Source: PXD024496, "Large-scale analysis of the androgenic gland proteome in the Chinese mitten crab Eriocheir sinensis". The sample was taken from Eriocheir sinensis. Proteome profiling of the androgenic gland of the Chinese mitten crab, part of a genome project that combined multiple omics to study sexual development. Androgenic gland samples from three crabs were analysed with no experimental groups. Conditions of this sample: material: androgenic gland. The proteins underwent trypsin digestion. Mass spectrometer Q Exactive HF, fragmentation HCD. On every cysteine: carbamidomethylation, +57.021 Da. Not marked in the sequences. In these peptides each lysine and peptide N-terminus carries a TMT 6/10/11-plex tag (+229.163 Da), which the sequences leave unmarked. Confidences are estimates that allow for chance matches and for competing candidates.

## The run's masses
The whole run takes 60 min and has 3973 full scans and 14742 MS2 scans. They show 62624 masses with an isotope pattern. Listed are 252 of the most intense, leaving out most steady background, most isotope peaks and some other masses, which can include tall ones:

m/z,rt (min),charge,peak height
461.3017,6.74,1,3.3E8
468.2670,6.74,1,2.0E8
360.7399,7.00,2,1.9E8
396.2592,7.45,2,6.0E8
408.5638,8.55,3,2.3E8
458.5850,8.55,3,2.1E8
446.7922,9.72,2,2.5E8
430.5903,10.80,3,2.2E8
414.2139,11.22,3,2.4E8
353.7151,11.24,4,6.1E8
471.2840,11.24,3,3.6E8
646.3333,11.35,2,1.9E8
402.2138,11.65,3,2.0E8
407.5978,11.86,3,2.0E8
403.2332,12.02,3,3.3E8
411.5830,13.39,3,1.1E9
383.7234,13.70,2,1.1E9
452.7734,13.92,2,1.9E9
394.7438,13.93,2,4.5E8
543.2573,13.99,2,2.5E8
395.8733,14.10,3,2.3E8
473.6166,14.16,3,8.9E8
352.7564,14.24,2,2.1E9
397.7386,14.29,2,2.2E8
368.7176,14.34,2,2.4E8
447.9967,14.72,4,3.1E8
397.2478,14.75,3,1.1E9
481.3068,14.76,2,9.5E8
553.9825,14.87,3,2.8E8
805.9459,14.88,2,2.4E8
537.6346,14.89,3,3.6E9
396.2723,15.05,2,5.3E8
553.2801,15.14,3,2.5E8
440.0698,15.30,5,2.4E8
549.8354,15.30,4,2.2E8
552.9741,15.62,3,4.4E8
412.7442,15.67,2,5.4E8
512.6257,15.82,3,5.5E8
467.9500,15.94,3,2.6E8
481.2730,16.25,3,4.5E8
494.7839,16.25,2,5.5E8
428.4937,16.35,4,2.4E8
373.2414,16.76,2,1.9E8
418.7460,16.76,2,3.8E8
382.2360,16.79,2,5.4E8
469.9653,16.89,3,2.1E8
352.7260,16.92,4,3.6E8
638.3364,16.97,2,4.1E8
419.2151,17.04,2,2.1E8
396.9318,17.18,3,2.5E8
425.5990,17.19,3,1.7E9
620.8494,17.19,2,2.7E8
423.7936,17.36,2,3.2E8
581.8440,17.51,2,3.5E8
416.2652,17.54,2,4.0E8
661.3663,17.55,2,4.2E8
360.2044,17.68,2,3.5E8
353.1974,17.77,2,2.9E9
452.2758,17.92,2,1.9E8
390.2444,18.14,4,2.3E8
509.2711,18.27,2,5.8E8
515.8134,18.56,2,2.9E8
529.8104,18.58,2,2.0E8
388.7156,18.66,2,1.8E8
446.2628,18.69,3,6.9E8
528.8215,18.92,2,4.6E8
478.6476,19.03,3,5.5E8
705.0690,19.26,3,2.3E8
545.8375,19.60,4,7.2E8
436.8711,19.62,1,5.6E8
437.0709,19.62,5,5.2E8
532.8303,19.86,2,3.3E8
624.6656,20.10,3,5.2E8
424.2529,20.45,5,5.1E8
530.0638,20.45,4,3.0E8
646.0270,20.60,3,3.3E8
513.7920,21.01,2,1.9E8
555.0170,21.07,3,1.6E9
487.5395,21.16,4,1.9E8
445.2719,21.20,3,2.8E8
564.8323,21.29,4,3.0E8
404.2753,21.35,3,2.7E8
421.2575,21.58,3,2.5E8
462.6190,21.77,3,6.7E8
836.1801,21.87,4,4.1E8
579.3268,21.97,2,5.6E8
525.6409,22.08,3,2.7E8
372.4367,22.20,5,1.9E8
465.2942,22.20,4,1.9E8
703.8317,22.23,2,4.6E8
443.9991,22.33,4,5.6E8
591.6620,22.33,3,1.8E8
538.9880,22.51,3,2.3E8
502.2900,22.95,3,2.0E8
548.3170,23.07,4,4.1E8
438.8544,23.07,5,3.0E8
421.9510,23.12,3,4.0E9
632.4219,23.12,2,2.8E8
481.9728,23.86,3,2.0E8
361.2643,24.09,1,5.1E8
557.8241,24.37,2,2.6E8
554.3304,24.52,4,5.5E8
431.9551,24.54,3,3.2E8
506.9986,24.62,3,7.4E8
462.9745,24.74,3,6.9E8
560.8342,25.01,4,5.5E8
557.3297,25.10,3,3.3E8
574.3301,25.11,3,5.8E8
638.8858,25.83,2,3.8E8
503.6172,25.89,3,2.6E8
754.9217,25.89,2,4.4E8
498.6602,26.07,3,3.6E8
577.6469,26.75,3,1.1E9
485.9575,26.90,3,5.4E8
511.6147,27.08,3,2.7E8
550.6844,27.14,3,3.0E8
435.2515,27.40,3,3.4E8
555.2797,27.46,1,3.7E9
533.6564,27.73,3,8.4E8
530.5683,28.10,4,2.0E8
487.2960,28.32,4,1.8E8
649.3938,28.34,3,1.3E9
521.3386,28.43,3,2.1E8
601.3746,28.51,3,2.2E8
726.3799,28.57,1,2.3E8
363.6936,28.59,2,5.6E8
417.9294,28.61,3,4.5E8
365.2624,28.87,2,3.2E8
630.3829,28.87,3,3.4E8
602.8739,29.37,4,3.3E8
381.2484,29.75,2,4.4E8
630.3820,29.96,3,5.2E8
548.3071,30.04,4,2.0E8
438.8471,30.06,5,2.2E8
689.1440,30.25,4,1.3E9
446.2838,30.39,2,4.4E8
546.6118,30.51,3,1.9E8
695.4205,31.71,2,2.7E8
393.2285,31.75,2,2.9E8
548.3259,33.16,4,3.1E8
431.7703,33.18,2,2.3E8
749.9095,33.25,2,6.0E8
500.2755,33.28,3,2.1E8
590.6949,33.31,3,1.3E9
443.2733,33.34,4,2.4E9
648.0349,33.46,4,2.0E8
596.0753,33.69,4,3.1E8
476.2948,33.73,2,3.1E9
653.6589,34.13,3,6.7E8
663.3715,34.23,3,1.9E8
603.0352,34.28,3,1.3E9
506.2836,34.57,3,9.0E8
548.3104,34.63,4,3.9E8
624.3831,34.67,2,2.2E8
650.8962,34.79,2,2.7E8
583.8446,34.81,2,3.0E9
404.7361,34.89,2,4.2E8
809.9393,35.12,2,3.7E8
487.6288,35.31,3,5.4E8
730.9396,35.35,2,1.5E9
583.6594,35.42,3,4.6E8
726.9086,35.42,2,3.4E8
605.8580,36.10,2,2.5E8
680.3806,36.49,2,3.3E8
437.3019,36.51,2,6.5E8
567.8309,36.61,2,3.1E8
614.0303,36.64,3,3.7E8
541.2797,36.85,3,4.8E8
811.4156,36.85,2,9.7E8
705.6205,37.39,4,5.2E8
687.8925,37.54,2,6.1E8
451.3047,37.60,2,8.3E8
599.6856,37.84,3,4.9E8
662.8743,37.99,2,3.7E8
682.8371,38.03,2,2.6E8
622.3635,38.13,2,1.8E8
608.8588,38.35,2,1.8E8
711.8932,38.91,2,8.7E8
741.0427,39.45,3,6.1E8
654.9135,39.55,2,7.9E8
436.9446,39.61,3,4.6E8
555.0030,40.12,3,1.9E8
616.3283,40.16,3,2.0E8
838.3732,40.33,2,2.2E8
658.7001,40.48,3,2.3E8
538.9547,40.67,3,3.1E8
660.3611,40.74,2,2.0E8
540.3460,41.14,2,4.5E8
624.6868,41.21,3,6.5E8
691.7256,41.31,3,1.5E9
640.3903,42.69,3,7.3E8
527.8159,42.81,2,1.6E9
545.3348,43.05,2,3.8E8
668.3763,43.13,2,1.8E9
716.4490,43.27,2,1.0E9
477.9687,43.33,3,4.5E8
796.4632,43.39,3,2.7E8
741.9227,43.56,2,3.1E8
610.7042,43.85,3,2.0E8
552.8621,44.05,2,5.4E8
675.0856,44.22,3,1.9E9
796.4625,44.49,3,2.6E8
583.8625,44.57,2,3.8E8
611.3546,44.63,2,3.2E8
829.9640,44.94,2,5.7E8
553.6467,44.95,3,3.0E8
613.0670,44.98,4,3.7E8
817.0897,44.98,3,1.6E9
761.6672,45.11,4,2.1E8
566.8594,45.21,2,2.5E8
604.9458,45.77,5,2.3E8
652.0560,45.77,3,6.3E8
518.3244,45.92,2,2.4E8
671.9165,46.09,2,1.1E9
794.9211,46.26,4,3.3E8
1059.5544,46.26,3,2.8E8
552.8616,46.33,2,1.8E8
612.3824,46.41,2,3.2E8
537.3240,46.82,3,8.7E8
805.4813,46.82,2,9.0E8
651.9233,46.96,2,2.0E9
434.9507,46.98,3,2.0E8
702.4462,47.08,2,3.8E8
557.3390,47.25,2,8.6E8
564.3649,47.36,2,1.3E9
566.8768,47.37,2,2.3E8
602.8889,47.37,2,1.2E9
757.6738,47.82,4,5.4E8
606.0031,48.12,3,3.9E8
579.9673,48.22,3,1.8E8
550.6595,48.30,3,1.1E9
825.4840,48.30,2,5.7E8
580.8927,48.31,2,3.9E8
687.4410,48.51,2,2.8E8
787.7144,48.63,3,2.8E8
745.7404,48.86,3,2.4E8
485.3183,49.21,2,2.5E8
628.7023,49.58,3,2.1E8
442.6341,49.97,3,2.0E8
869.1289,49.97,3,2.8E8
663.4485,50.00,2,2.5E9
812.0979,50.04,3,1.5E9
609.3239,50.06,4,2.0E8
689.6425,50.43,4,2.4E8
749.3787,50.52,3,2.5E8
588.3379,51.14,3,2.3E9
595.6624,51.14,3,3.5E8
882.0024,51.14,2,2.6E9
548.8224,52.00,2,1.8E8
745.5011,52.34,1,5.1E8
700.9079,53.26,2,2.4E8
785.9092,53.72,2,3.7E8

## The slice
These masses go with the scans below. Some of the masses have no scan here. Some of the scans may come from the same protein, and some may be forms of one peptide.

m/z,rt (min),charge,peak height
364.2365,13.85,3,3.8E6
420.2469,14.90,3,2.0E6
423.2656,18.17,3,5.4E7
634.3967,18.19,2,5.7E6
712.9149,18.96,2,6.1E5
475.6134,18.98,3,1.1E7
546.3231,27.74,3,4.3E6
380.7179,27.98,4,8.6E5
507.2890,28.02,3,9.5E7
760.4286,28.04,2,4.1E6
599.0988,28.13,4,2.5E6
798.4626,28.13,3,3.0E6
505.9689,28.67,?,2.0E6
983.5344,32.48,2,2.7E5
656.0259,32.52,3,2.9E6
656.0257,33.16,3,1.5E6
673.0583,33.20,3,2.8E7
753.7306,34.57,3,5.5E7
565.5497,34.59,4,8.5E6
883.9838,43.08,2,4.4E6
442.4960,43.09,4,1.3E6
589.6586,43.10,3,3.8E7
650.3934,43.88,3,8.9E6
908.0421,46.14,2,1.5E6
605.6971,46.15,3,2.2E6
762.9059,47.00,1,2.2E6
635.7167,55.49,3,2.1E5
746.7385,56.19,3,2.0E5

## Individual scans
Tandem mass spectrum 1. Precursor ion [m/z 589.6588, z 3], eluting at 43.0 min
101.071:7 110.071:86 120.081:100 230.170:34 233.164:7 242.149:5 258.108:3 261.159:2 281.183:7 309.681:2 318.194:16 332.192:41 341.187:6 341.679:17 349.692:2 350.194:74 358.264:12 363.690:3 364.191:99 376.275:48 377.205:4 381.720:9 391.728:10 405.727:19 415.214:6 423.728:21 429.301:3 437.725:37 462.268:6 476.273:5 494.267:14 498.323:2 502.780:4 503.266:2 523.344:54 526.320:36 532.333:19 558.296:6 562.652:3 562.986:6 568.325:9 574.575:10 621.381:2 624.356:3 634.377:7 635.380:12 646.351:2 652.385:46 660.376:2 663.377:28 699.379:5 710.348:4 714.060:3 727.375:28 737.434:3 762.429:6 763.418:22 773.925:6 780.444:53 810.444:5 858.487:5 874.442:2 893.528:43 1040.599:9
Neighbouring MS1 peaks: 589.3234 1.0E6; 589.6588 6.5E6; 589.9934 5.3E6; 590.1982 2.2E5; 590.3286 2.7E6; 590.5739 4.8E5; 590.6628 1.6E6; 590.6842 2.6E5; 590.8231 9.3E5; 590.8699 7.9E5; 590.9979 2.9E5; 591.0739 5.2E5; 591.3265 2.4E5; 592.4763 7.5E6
Ions assigned: 101.071 imm Q, 110.071 imm H, 120.081 imm F, 230.170 whole tag, 233.164 internal FL-CO, 242.149 internal LQ, 258.108 internal QE, 261.159 internal FL, 358.264 y1-H2O, 364.191 b4(2+), 376.275 y1, 377.205 b1, 381.720 y4-H2O(2+), 437.725 b5(2+), 476.273 b2, 494.267 b6(2+), 523.344 y2, 526.320 b3-CH4SO, 558.296 b7(2+), 568.325 parent-CH4SO(3+), 634.377 y3-H2O, 646.351 y8(2+), 652.385 y3, 663.377 b4-CH4SO, 699.379 a4, 710.348 b4-NH3, 727.375 b4, 762.429 y4-H2O, 763.418 y4-NH3, 780.444 y4, 810.444 b5-CH4SO, 874.442 b5, 893.528 y5, 1040.599 y6
Candidates, best first:
* M(+15.99)VNHFLQEFK [0.99]
From: Heat shock 70 kDa protein cognate 4 (HSP70, B5AMI7, Eriocheir sinensis)

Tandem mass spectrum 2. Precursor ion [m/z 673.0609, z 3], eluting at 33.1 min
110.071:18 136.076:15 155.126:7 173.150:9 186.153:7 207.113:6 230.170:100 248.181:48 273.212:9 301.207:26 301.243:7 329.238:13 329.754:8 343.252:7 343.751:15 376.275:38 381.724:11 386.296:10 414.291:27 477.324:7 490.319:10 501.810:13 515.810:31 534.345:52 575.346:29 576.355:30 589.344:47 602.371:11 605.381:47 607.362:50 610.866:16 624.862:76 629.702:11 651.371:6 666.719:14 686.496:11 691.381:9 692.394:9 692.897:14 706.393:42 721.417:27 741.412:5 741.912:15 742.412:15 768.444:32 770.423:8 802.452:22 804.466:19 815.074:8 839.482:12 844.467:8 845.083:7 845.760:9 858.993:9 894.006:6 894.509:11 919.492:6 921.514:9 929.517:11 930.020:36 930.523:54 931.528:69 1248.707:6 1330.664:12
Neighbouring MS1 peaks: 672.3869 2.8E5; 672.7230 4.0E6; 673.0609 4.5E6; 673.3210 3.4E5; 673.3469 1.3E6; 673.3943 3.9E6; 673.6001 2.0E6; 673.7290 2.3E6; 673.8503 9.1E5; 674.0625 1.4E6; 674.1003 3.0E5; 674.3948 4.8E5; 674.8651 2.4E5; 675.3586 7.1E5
Ions assigned: 230.170 whole tag, 273.212 a1, 301.207 b1, 376.275 y1, 386.296 a2, 414.291 b2, 576.355 y3, 607.362 b7(2+), 691.381 y4, 721.417 b9(2+), 802.452 y10(2+), 804.466 y5, 858.993 y11(2+), 919.492 y6
Candidates, best first:
* ALPTKEDIDAEK [0.99]
From: Thymosin-repeated protein 2 (C3U0D7, Eriocheir sinensis)

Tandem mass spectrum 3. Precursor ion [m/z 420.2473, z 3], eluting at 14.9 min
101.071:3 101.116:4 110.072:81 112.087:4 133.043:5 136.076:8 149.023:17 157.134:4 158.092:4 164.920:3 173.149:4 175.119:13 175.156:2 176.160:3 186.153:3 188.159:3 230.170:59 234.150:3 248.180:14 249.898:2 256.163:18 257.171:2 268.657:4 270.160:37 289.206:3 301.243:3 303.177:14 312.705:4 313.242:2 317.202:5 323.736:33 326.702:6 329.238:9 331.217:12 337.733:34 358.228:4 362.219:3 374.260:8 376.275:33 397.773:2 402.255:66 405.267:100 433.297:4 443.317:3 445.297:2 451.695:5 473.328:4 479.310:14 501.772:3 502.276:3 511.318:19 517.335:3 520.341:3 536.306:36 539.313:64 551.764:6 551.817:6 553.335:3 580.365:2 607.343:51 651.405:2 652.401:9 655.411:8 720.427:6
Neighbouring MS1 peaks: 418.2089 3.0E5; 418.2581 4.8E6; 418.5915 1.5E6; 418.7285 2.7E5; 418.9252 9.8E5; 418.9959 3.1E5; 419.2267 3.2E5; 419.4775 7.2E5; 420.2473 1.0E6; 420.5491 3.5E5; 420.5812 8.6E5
Ions assigned: 110.072 imm H, 133.043 imm C(cam), 230.170 whole tag, 268.657 y2(2+), 270.160 b3(2+), 326.702 b4(2+), 331.217 b1, 362.219 b5(2+), 374.260 a2, 376.275 y1, 402.255 b2, 511.318 a3, 536.306 y2, 539.313 b3, 607.343 y3, 652.401 b4, 720.427 y4
Candidates, best first:
* TAHIACK [0.98]
From: Elongation factor 1-alpha (A0A2D1N515, Eriocheir sinensis)

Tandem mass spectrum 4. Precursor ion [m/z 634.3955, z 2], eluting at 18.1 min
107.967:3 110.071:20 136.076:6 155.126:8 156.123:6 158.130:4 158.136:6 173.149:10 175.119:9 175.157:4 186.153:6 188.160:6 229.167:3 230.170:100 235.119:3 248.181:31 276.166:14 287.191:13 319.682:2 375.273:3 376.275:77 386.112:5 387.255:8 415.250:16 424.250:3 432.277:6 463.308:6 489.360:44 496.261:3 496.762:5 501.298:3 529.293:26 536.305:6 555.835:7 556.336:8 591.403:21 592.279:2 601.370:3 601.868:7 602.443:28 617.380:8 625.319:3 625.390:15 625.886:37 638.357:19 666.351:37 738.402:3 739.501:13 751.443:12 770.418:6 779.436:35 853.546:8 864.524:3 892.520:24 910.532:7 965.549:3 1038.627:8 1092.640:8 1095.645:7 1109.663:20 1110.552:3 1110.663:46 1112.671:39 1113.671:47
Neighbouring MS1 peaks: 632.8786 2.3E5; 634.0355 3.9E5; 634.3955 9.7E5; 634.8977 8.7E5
Ions assigned: 110.071 imm H, 230.170 whole tag, 287.191 b1, 376.275 y1, 387.255 a2, 415.250 b2, 489.360 y2, 501.298 a3, 529.293 b3, 602.443 y3, 625.390 parent-H2O(2+), 625.886 parent-NH3(2+), 638.357 a4, 666.351 b4, 739.501 y4, 751.443 a5, 779.436 b5, 853.546 y5, 864.524 a6, 892.520 b6
Candidates, best first:
* GQNHLIK [0.99]
From: Calreticulin (A0A193DUV8, Eriocheir sinensis)

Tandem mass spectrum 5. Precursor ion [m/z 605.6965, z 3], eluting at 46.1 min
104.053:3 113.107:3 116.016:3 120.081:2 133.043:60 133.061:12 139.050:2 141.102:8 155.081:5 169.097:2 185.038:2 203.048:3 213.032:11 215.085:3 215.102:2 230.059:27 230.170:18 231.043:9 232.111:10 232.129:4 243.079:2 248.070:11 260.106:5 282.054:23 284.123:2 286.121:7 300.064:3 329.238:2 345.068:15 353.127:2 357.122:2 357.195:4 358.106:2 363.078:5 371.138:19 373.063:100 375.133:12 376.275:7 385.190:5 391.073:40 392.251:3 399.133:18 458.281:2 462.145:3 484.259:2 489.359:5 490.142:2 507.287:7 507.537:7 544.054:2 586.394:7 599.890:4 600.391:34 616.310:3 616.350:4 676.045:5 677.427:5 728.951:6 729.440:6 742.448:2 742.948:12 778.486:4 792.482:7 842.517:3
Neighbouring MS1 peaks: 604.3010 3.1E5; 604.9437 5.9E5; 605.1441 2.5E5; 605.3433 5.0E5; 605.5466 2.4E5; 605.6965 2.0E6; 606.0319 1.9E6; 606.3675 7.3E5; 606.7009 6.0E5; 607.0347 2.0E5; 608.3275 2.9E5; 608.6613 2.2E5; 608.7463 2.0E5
Ions assigned: 104.053 imm M, 133.061 y1, 215.102 y2-NH3, 230.170 whole tag, 232.129 y2, 329.238 b1, 458.281 b2, 600.391 b7(2+), 616.310 y6, 616.350 b4, 677.427 b9(2+), 729.440 b5, 742.948 b10(2+), 792.482 b11(2+), 842.517 b6
Candidates, best first:
* VETGILKPGMVVN [0.99]
From: Elongation factor 1-alpha (A0A2D1N515, Eriocheir sinensis)

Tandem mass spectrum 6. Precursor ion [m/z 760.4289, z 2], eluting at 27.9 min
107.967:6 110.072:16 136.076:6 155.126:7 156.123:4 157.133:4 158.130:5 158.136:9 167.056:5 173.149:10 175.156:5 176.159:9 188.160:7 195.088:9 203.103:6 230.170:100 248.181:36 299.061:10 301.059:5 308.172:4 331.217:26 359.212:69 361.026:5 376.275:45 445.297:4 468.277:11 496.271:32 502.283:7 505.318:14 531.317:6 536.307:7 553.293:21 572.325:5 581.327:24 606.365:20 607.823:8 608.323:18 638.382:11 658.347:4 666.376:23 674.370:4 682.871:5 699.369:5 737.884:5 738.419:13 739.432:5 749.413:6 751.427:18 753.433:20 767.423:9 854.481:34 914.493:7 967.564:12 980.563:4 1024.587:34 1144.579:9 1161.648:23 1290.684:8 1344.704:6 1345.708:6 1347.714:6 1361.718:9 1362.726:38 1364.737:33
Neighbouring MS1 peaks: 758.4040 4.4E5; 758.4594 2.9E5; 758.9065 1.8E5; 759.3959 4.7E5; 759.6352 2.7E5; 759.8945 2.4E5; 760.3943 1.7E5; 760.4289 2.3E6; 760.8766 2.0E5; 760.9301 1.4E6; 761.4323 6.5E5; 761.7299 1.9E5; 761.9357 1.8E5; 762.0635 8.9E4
Ions assigned: 110.072 imm H, 195.088 internal HG, 230.170 whole tag, 308.172 internal HGL, 331.217 a1, 359.212 b1, 376.275 y1, 468.277 a2, 496.271 b2, 505.318 y2, 553.293 b3, 572.325 y8-H2O(2+), 581.327 y8(2+), 606.365 y3, 638.382 a4, 666.376 b4, 739.432 a5, 749.413 b5-H2O, 751.427 parent-H2O(2+), 753.433 y4, 767.423 b5, 854.481 y5, 914.493 b6, 967.564 y6, 1024.587 y7, 1144.579 b8, 1161.648 y8
Candidates, best first:
* EHGLTFTEK [0.99]
From: Voltage-dependent anion-selective channel (D9IG67, Eriocheir sinensis)

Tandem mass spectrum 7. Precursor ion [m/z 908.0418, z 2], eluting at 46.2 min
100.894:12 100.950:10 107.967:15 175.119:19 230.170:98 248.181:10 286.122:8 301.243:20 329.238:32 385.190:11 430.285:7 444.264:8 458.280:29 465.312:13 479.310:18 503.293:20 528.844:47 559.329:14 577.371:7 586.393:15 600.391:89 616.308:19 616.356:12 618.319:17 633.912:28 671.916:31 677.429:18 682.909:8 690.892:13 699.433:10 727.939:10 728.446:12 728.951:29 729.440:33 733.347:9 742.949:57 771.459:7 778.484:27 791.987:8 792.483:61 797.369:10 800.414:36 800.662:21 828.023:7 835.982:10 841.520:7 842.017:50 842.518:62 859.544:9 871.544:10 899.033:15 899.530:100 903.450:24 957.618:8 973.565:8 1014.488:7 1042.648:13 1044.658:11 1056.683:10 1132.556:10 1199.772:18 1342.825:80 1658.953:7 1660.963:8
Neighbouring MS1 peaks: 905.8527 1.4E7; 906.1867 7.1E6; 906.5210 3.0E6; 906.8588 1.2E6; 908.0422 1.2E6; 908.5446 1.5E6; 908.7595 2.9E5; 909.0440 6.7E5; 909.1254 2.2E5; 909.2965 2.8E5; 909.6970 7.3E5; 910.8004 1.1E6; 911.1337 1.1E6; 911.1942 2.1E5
The same neutral mass as scan 5, at another charge and at about the same time. Recurring here: scan 5's b2, b5, b6, b7(2+), b9(2+), b10(2+), b11(2+) and y6.
Ions assigned: 230.170 whole tag, 286.122 internal PGM, 301.243 a1, 329.238 b1, 385.190 internal PGMV, 430.285 a2, 458.280 b2, 559.329 b3, 600.391 b7(2+), 616.308 y6, 677.429 b9(2+), 729.440 b5, 742.949 b10(2+), 792.483 b11(2+), 842.017 b12(2+), 842.518 b6, 899.033 parent-H2O(2+), 899.530 parent-NH3(2+), 973.565 y7, 1199.772 b7
Candidates, best first:
* VETGILKPGMVVN [0.99]
From: Elongation factor 1-alpha (A0A2D1N515, Eriocheir sinensis)

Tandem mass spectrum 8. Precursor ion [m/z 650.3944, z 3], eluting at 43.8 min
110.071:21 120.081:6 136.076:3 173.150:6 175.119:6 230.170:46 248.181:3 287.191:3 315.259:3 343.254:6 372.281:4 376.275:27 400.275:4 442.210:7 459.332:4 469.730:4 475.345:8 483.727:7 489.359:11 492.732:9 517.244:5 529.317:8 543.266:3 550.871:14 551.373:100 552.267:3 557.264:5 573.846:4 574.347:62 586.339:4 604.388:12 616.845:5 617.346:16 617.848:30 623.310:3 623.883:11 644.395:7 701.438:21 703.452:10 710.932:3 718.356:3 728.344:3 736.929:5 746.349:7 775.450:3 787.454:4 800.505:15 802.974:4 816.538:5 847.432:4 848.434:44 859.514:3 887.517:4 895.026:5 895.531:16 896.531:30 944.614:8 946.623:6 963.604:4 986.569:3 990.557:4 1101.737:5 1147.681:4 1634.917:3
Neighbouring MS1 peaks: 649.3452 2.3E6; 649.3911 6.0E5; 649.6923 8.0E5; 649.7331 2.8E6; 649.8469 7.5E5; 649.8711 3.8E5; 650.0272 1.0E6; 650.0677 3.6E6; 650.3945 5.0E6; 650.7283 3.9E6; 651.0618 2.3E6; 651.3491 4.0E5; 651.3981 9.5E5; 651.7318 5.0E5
Ions assigned: 120.081 imm F, 230.170 whole tag, 287.191 b1, 372.281 a2, 376.275 y1, 400.275 b2, 459.332 y4(2+), 529.317 b3, 551.373 y6(2+), 586.339 b4, 644.395 parent-H2O(3+), 710.932 y9(2+), 775.450 y10(2+), 787.454 b11(2+), 848.434 b6, 1101.737 y6
Candidates, best first:
* GIEGFDPSALKK [0.98]
From: Thymosin-repeated protein 2 (C3U0D7, Eriocheir sinensis)

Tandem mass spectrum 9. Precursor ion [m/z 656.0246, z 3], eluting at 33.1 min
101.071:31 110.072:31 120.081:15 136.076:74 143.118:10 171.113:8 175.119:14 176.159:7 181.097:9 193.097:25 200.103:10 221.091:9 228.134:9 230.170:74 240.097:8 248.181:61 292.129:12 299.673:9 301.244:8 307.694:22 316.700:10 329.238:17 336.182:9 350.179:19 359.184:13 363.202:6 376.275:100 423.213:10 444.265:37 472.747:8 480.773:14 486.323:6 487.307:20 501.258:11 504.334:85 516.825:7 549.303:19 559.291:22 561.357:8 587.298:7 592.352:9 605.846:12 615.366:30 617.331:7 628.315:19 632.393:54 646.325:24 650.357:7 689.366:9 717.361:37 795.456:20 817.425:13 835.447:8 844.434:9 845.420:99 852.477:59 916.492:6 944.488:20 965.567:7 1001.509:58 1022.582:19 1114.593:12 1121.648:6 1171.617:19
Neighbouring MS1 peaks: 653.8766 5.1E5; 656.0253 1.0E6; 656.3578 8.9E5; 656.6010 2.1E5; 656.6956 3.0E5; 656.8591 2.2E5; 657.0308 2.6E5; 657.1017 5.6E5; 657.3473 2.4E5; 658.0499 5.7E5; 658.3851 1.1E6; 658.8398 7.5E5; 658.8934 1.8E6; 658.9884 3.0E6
Ions assigned: 101.071 imm Q, 136.076 imm Y, 143.118 internal GL-CO, 171.113 internal GL, 193.097 internal GY-CO, 200.103 internal AQ, 221.091 internal GY, 228.134 internal QV, 230.170 whole tag, 292.129 internal YQ, 301.244 a1, 316.700 y3(2+), 329.238 b1, 376.275 y1, 444.265 b2, 486.323 y2-H2O, 487.307 y2-NH3, 504.334 y2, 559.291 b3, 615.366 y3-NH3, 628.315 b4-H2O, 632.393 y3, 646.325 b4, 650.357 parent-NH3(3+), 689.366 a5, 717.361 b5, 795.456 y4, 817.425 a6, 835.447 y5-NH3, 845.420 b6, 852.477 y5, 916.492 a7, 944.488 b7, 965.567 y6, 1001.509 b8, 1022.582 y7, 1114.593 b9, 1121.648 y8, 1171.617 b10
Candidates, best first:
* VN(+0.98)N(+0.98)SAQVGLGYQQK [0.99]
From: Voltage-dependent anion-selective channel (D9IG67, Eriocheir sinensis)

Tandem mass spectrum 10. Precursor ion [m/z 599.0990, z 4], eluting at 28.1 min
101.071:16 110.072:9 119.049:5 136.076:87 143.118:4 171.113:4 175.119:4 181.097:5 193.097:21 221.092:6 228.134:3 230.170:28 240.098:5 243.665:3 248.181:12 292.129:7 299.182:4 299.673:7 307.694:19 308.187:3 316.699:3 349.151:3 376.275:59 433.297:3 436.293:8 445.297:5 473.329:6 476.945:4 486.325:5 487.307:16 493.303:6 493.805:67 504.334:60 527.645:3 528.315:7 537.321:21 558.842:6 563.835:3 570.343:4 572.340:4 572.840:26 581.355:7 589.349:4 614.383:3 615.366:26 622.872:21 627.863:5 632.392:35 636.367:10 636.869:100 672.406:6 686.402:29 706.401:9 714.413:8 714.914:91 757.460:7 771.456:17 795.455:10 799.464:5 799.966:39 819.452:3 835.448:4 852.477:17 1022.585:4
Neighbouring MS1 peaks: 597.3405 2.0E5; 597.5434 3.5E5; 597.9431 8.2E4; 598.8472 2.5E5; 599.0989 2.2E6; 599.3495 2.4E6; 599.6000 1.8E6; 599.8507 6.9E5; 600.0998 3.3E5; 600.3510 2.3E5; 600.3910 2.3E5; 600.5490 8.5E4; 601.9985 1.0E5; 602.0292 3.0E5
Against scan 9, this peptide measures about 427.31 Da heavier. Shared peaks include scan 9's y1, y2, y3, y3(2+), y4, y5 and y7.
Ions assigned: 101.071 imm Q, 136.076 imm Y, 143.118 internal GL-CO, 171.113 internal GL, 193.097 internal GY-CO, 221.092 internal GY, 228.134 internal QV, 230.170 whole tag, 292.129 internal YQ, 308.187 y3-NH3(2+), 316.699 y3(2+), 349.151 internal GYQ, 376.275 y1, 436.293 b4(2+), 486.325 y2-H2O, 487.307 y2-NH3, 493.805 b5(2+), 504.334 y2, 528.315 b6-H2O(2+), 537.321 b6(2+), 563.835 b7-H2O(2+), 572.840 b7(2+), 614.383 y3-H2O, 615.366 y3-NH3, 627.863 b8-H2O(2+), 632.392 y3, 636.869 b8(2+), 686.402 b9(2+), 706.401 b10-NH3(2+), 714.914 b10(2+), 771.456 b11(2+), 795.455 y4, 799.966 b12(2+), 835.448 y5-NH3, 852.477 y5, 1022.585 y7
Candidates, best first:
* AKVNN(+0.98)SAQVGLGYQQK [0.90]
* AKVN(+0.98)NSAQVGLGYQQK [0.05]
From: Voltage-dependent anion-selective channel (D9IG67, Eriocheir sinensis)

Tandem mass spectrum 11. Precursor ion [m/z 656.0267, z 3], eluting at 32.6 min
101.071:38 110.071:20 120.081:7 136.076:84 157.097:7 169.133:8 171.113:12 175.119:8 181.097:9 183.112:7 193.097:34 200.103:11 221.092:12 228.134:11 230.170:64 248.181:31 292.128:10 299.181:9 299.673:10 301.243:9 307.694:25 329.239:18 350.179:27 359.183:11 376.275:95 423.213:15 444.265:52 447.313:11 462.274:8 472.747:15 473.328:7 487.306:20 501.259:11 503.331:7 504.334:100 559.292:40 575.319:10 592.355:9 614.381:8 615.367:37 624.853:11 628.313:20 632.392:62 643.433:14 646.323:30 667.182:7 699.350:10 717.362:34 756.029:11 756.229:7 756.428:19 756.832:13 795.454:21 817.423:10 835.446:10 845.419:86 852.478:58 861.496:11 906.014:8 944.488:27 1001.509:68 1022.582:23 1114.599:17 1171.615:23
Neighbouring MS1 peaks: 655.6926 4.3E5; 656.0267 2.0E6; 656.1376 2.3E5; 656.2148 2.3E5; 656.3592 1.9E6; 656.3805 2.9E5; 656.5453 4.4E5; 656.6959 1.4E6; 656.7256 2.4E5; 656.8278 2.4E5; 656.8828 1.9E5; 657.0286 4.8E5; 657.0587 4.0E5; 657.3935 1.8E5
Same precursor as scan 9. Recurring here: that scan's b9, b10, y1, y2, y3, y4, y5 and y7.
Ions assigned: 101.071 imm Q, 136.076 imm Y, 157.097 internal VG, 171.113 internal GL, 193.097 internal GY-CO, 200.103 internal AQ, 221.092 internal GY, 228.134 internal QV, 230.170 whole tag, 292.128 internal YQ, 301.243 a1, 329.239 b1, 376.275 y1, 444.265 b2, 487.306 y2-NH3, 504.334 y2, 559.292 b3, 614.381 y3-H2O, 615.367 y3-NH3, 628.313 b4-H2O, 632.392 y3, 646.323 b4, 699.350 b5-H2O, 717.362 b5, 795.454 y4, 817.423 a6, 835.446 y5-NH3, 845.419 b6, 852.478 y5, 944.488 b7, 1001.509 b8, 1022.582 y7, 1114.599 b9, 1171.615 b10
Candidates, best first:
* VN(+0.98)N(+0.98)SAQVGLGYQQK [0.99]
From: Voltage-dependent anion-selective channel (D9IG67, Eriocheir sinensis)

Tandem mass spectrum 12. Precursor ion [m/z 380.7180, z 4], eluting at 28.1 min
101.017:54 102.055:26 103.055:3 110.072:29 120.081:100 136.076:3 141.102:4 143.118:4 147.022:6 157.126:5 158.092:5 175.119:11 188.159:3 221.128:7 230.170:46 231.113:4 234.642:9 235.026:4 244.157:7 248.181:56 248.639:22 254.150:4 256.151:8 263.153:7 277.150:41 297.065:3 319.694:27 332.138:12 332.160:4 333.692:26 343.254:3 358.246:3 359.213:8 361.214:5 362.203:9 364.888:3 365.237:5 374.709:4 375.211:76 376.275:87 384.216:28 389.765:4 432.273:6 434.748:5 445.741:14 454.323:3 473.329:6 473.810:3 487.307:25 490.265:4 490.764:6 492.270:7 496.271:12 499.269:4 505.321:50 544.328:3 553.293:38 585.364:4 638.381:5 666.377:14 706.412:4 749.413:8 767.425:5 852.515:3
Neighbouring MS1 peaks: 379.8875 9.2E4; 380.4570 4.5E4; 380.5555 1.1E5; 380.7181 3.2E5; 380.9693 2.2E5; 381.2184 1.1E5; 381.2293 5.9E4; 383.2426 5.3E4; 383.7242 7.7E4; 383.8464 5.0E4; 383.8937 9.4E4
The same neutral mass as scan 6, in a different charge state and at about the same time. Shared peaks include scan 6's b1, b2, b3, b4, b5, y1 and y2.
Ions assigned: 102.055 imm E, 110.072 imm H, 120.081 imm F, 230.170 whole tag, 244.157 y2-H2O(2+), 248.639 b2(2+), 277.150 b3(2+), 333.692 b4(2+), 359.213 b1, 375.211 b5-H2O(2+), 376.275 y1, 384.216 b5(2+), 487.307 y2-H2O, 496.271 b2, 499.269 b7-H2O(2+), 505.321 y2, 553.293 b3, 638.381 a4, 666.377 b4, 749.413 b5-H2O, 767.425 b5
Candidates, best first:
* EHGLTFTEK [0.99]
From: Voltage-dependent anion-selective channel (D9IG67, Eriocheir sinensis)

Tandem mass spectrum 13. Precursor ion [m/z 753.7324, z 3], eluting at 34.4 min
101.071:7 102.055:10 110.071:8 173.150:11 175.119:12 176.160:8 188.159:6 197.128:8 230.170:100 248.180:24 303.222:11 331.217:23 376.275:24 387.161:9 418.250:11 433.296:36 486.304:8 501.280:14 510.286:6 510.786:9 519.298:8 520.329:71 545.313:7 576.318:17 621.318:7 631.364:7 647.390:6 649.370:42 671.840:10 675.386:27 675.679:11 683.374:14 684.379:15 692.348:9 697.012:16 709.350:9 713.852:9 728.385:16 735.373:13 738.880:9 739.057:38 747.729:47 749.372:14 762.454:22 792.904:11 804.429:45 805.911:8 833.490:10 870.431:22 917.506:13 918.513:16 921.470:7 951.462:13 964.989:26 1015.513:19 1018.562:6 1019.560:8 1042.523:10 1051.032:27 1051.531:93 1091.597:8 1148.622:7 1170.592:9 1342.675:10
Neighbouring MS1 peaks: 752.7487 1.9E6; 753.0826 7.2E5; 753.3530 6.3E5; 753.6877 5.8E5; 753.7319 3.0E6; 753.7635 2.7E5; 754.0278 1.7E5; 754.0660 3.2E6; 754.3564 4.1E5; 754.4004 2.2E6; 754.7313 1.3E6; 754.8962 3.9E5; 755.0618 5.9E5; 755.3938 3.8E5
Ions assigned: none made
Candidates, best first: none found

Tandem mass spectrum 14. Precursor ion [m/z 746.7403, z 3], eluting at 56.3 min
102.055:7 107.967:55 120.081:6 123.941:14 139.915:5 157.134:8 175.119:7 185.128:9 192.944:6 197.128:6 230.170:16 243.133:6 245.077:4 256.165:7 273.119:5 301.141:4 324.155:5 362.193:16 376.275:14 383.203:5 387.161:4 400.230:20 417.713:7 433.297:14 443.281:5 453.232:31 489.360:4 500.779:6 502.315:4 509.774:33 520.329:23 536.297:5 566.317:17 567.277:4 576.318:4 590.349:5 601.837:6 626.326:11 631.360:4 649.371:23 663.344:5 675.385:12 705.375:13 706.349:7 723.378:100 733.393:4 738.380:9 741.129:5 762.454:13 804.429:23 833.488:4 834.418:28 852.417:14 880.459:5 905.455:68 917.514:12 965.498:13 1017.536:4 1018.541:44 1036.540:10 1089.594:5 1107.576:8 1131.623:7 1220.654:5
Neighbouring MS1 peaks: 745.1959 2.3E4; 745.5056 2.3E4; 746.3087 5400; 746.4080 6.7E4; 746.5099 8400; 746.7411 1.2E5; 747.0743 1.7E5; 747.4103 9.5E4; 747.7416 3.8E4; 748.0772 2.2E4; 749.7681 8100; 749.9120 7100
Ions assigned: 102.055 imm E, 230.170 whole tag, 376.275 y1, 433.297 y2, 502.315 y3-H2O, 520.329 y3, 576.318 b4, 631.360 y4-H2O, 649.371 y4, 675.385 b5, 762.454 y5, 804.429 b6, 833.488 y6, 917.514 b7, 1017.536 y8-NH3, 1018.541 y8-NH3 isotope, 1089.594 b9
Candidates, best first:
* TSTGVEITAGGSNALESGK as its M+1 isotope [0.99]
From: Voltage-dependent anion-selective channel (D9IG67, Eriocheir sinensis)

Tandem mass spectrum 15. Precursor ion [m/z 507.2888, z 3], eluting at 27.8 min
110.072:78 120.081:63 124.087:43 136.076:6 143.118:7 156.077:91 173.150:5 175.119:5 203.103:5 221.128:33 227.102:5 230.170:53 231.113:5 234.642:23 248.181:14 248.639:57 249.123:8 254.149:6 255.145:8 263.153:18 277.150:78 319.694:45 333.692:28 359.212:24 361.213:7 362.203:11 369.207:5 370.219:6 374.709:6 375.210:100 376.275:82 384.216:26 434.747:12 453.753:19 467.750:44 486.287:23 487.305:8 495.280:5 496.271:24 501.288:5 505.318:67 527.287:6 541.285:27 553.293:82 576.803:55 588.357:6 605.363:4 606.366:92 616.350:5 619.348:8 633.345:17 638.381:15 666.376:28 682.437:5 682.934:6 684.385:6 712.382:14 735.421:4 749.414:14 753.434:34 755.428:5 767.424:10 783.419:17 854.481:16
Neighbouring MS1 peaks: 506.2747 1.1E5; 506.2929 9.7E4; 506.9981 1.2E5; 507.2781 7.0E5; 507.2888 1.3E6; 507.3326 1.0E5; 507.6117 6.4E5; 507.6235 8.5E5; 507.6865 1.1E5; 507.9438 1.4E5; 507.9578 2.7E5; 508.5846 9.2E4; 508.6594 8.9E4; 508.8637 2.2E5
Same neutral mass as scan 6, at another charge and at about the same time. Recurring here: that scan's b3, b4, b5, y1, y2, y3, y4 and y5.
Ions assigned: 110.072 imm H, 120.081 imm F, 221.128 internal TF-CO, 230.170 whole tag, 231.113 internal TF-H2O, 248.639 b2(2+), 249.123 internal TF, 277.150 b3(2+), 333.692 b4(2+), 359.212 b1, 375.210 b5-H2O(2+), 376.275 y1, 384.216 b5(2+), 487.305 y2-H2O, 496.271 b2, 501.288 parent-H2O(3+), 505.318 y2, 553.293 b3, 588.357 y3-H2O, 606.366 y3, 638.381 a4, 666.376 b4, 735.421 y4-H2O, 749.414 b5-H2O, 753.434 y4, 767.424 b5, 854.481 y5
Candidates, best first:
* EHGLTFTEK [0.99]
From: Voltage-dependent anion-selective channel (D9IG67, Eriocheir sinensis)

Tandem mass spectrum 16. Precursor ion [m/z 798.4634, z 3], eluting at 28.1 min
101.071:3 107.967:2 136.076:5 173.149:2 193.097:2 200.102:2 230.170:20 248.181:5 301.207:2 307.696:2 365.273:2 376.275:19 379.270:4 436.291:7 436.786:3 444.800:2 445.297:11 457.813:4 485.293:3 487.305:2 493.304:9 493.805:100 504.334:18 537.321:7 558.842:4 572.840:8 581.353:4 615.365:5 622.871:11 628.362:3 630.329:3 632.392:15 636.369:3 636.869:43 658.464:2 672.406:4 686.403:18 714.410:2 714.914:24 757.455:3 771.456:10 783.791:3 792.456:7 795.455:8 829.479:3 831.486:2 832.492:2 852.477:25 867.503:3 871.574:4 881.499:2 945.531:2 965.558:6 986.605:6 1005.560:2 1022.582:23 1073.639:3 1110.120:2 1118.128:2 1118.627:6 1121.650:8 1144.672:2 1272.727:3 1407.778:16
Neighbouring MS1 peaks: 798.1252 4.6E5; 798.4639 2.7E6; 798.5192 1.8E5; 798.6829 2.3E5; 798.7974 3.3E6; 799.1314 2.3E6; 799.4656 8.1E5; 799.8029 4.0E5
Same neutral mass as scan 10, in a different charge state and at about the same time. Recurring here: scan 10's b10(2+), b11(2+), y1, y2, y3, y4, y5 and y7.
Ions assigned: 101.071 imm Q, 136.076 imm Y, 200.102 internal AQ, 230.170 whole tag, 301.207 b1, 376.275 y1, 379.270 b3(2+), 436.291 b4(2+), 485.293 b5-NH3(2+), 487.305 y2-NH3, 493.805 b5(2+), 504.334 y2, 537.321 b6(2+), 572.840 b7(2+), 615.365 y3-NH3, 628.362 b8-NH3(2+), 632.392 y3, 636.869 b8(2+), 658.464 b2, 686.403 b9(2+), 714.914 b10(2+), 771.456 b11(2+), 792.456 parent-H2O(3+), 795.455 y4, 852.477 y5, 871.574 b4, 881.499 b13(2+), 945.531 b14(2+), 965.558 y6, 986.605 b5, 1005.560 y7-NH3, 1022.582 y7, 1073.639 b6, 1121.650 y8, 1144.672 b7, 1272.727 b8, 1407.778 y11
Candidates, best first:
* AKVNN(+0.98)SAQVGLGYQQK [0.99]
From: Voltage-dependent anion-selective channel (D9IG67, Eriocheir sinensis)

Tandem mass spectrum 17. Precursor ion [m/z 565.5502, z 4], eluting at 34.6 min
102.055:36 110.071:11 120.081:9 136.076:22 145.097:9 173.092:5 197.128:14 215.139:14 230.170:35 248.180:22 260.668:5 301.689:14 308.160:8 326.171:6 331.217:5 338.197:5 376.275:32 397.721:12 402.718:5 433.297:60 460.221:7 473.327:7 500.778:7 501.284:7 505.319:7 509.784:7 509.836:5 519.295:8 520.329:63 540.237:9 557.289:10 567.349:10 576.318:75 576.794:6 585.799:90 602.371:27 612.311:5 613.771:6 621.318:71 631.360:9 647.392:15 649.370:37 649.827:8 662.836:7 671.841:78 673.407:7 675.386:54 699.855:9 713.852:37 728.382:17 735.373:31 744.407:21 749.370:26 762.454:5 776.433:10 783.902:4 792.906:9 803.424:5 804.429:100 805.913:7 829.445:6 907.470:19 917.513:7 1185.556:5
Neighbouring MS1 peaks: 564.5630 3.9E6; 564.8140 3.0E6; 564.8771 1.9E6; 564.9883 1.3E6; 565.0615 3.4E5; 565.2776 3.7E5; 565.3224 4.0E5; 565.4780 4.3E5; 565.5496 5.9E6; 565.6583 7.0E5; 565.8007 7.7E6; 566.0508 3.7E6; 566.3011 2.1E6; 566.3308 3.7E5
Ions assigned: none made
Candidates, best first: no reliable match

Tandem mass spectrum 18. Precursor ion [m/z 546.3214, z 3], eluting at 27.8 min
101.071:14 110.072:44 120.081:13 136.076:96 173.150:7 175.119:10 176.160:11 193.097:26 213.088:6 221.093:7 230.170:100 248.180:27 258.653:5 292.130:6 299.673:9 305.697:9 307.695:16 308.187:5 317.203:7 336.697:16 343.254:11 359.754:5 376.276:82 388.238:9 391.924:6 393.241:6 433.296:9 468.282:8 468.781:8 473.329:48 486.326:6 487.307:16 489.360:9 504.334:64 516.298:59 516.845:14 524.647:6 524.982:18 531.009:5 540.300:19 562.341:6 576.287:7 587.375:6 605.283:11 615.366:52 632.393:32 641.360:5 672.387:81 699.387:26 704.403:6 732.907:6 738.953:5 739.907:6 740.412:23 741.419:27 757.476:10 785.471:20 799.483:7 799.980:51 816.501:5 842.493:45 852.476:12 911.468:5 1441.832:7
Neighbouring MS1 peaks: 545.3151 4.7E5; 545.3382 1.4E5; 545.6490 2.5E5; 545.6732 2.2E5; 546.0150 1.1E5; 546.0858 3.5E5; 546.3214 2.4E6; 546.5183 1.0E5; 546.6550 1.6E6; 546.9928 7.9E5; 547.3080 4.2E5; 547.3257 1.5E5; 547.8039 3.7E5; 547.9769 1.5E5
Compared with scan 9, this peptide measures about 329.11 Da lighter. Recurring here: that scan's y1, y2, y3 and y5. Shifted by that mass: that scan's b6 to 516.298 (b3 here), b7 to 615.366 (b4 here), b8 to 672.387 (b5 here), b9 to 785.471 (b6 here), b10 to 842.493 (b7 here).
Ions assigned: 101.071 imm Q, 136.076 imm Y, 193.097 internal GY-CO, 221.093 internal GY, 230.170 whole tag, 292.130 internal YQ, 308.187 y3-NH3(2+), 317.203 b1, 376.276 y1, 388.238 b2, 486.326 y2-H2O, 487.307 y2-NH3, 504.334 y2, 516.298 b3, 587.375 a4, 615.366 b4, 632.393 y3, 672.387 b5, 757.476 a6, 785.471 b6, 842.493 b7, 852.476 y5
Candidates, best first:
* SAQVGLGYQQK [0.99]
From: Voltage-dependent anion-selective channel (D9IG67, Eriocheir sinensis)

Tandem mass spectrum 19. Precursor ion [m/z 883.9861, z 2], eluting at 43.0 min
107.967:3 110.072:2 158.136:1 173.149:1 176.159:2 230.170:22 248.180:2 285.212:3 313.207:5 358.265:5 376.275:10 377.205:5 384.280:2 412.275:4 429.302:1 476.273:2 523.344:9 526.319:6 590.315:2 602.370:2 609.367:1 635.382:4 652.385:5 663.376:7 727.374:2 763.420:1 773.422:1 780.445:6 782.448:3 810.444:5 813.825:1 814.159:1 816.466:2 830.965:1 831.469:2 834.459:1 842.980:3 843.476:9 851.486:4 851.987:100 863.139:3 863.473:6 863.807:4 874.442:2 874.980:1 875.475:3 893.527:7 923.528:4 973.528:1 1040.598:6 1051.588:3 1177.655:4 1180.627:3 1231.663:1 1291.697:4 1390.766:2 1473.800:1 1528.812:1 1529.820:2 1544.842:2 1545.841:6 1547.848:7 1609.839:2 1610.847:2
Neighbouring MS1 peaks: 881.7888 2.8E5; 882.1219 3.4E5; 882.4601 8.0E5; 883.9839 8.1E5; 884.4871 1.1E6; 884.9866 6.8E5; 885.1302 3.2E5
The same neutral mass as scan 1, in a different charge state and at about the same time. Shared peaks include that scan's b4, b5, y1, y2, y3, y4, y5 and y6.
Ions assigned: 110.072 imm H, 230.170 whole tag, 358.265 y1-H2O, 376.275 y1, 377.205 b1, 412.275 b2-CH4SO, 476.273 b2, 523.344 y2, 526.319 b3-CH4SO, 590.315 b3, 652.385 y3, 663.376 b4-CH4SO, 727.374 b4, 763.420 y4-NH3, 780.445 y4, 810.444 b5-CH4SO, 851.987 parent-CH4SO(2+), 874.442 b5, 874.980 parent-H2O(2+), 875.475 parent-NH3(2+), 893.527 y5, 923.528 b6-CH4SO, 1040.598 y6, 1051.588 b7-CH4SO, 1177.655 y7, 1180.627 b8-CH4SO, 1291.697 y8, 1390.766 y9
Candidates, best first:
* M(+15.99)VNHFLQEFK [0.99]
From: Heat shock 70 kDa protein cognate 4 (HSP70, B5AMI7, Eriocheir sinensis)

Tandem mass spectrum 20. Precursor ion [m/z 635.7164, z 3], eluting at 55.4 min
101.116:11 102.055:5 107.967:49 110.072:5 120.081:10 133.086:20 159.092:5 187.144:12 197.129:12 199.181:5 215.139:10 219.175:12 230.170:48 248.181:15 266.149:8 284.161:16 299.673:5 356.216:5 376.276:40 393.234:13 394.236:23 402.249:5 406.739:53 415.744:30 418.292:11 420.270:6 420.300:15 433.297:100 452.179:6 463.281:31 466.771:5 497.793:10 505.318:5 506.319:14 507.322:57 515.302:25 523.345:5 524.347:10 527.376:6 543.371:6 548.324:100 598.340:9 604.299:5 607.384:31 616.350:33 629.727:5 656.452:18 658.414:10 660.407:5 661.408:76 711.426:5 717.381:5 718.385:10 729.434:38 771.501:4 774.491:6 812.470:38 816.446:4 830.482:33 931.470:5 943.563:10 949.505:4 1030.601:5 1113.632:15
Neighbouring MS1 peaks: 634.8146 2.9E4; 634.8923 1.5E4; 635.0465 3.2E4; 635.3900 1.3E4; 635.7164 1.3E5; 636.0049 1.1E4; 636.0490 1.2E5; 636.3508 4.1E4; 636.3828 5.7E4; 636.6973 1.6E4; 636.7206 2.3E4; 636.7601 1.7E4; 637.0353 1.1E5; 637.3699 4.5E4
Ions assigned: 187.144 internal IT-CO, 197.129 internal IT-H2O, 215.139 internal IT, 230.170 whole tag, 266.149 y3-NH3(2+), 376.276 y1, 433.297 y2, 515.302 b3, 548.324 y3, 598.340 b4-H2O, 616.350 b4, 661.408 y4, 711.426 b5-H2O, 729.434 b5, 774.491 y5, 812.470 b6-H2O, 830.482 b6, 943.563 b7, 1030.601 b8, 1113.632 b9-H2O
Candidates, best first:
* DGITLTLSTLIDGK [0.99]
From: Voltage-dependent anion-selective channel (D9IG67, Eriocheir sinensis)

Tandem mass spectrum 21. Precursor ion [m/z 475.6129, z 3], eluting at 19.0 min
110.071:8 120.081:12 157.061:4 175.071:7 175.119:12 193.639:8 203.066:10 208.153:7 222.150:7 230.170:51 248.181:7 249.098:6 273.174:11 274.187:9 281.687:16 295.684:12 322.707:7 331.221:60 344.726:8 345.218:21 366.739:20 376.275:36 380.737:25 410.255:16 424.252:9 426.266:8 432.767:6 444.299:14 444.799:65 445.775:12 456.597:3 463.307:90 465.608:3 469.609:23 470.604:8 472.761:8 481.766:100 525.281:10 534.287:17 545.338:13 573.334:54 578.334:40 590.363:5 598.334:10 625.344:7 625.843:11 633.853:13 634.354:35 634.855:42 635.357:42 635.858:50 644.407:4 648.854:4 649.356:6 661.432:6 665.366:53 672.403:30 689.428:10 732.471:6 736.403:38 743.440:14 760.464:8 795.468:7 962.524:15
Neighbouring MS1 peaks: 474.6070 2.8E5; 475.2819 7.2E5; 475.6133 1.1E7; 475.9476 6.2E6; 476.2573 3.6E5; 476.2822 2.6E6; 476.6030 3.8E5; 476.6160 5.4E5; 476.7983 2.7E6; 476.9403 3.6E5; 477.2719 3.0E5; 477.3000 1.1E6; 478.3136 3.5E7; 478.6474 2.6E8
Ions assigned: 120.081 imm F, 175.071 internal SD-CO, 193.639 b1(2+), 203.066 internal SD, 222.150 b2(2+), 230.170 whole tag, 295.684 b3(2+), 345.218 b4(2+), 376.275 y1, 380.737 b5(2+), 424.252 b6(2+), 426.266 b2-NH3, 463.307 y2, 469.609 parent-H2O(3+), 472.761 b7-H2O(2+), 481.766 b7(2+), 525.281 b8(2+), 573.334 b3-NH3, 578.334 y3, 590.363 b3, 661.432 a4, 665.366 y4, 672.403 b4-NH3, 689.428 b4, 732.471 a5, 736.403 y5, 743.440 b5-NH3, 760.464 b5, 962.524 b7
Candidates, best first:
* RGFVASDSK [0.99]
From: Elongation factor 1-alpha (A0A2D1N515, Eriocheir sinensis)

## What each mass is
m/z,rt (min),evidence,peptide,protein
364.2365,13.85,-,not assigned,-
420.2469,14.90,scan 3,TAHIACK,Elongation factor 1-alpha (A0A2D1N515)
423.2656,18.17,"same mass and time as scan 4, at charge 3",GQNHLIK,Calreticulin (A0A193DUV8)
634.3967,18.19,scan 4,GQNHLIK,Calreticulin (A0A193DUV8)
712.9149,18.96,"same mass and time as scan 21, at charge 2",RGFVASDSK,Elongation factor 1-alpha (A0A2D1N515)
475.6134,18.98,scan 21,RGFVASDSK,Elongation factor 1-alpha (A0A2D1N515)
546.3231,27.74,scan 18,SAQVGLGYQQK,Voltage-dependent anion-selective channel (D9IG67)
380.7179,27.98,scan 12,EHGLTFTEK,Voltage-dependent anion-selective channel (D9IG67)
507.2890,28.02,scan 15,EHGLTFTEK,Voltage-dependent anion-selective channel (D9IG67)
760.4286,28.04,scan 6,EHGLTFTEK,Voltage-dependent anion-selective channel (D9IG67)
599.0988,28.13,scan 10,AKVNN(+0.98)SAQVGLGYQQK (site uncertain),Voltage-dependent anion-selective channel (D9IG67)
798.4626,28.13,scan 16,AKVNN(+0.98)SAQVGLGYQQK,Voltage-dependent anion-selective channel (D9IG67)
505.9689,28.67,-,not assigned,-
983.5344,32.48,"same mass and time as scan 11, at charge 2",VN(+0.98)N(+0.98)SAQVGLGYQQK,Voltage-dependent anion-selective channel (D9IG67)
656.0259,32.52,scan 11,VN(+0.98)N(+0.98)SAQVGLGYQQK,Voltage-dependent anion-selective channel (D9IG67)
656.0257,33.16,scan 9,VN(+0.98)N(+0.98)SAQVGLGYQQK,Voltage-dependent anion-selective channel (D9IG67)
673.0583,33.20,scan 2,ALPTKEDIDAEK,Thymosin-repeated protein 2 (C3U0D7)
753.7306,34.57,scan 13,not assigned,-
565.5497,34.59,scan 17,not assigned,-
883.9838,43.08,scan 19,M(+15.99)VNHFLQEFK,HSP70
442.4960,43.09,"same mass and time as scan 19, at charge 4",M(+15.99)VNHFLQEFK,HSP70
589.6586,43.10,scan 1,M(+15.99)VNHFLQEFK,HSP70
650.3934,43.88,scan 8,GIEGFDPSALKK,Thymosin-repeated protein 2 (C3U0D7)
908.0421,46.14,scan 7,VETGILKPGMVVN,Elongation factor 1-alpha (A0A2D1N515)
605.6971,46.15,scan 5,VETGILKPGMVVN,Elongation factor 1-alpha (A0A2D1N515)
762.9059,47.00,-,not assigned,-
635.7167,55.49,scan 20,DGITLTLSTLIDGK,Voltage-dependent anion-selective channel (D9IG67)
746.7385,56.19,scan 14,TSTGVEITAGGSNALESGK as its M+1 isotope,Voltage-dependent anion-selective channel (D9IG67)

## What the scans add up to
- Scans 2 and 8: 2 peptides of Thymosin-repeated protein 2 (C3U0D7, Eriocheir sinensis). These scans cover residues 39-50 and 58-69 of its 90 residues.
- Scans 3, 5, 7 and 21: 3 peptides of Elongation factor 1-alpha (A0A2D1N515, Eriocheir sinensis). These scans cover residues 267-279, 322-330 and 365-371 of its 461 residues.
- Scans 6, 9, 10, 11, 12, 14, 15, 16, 18 and 20: 6 peptides of Voltage-dependent anion-selective channel (D9IG67, Eriocheir sinensis). These scans cover residues 34-52, 65-73, 234-249 and 252-265 of its 282 residues.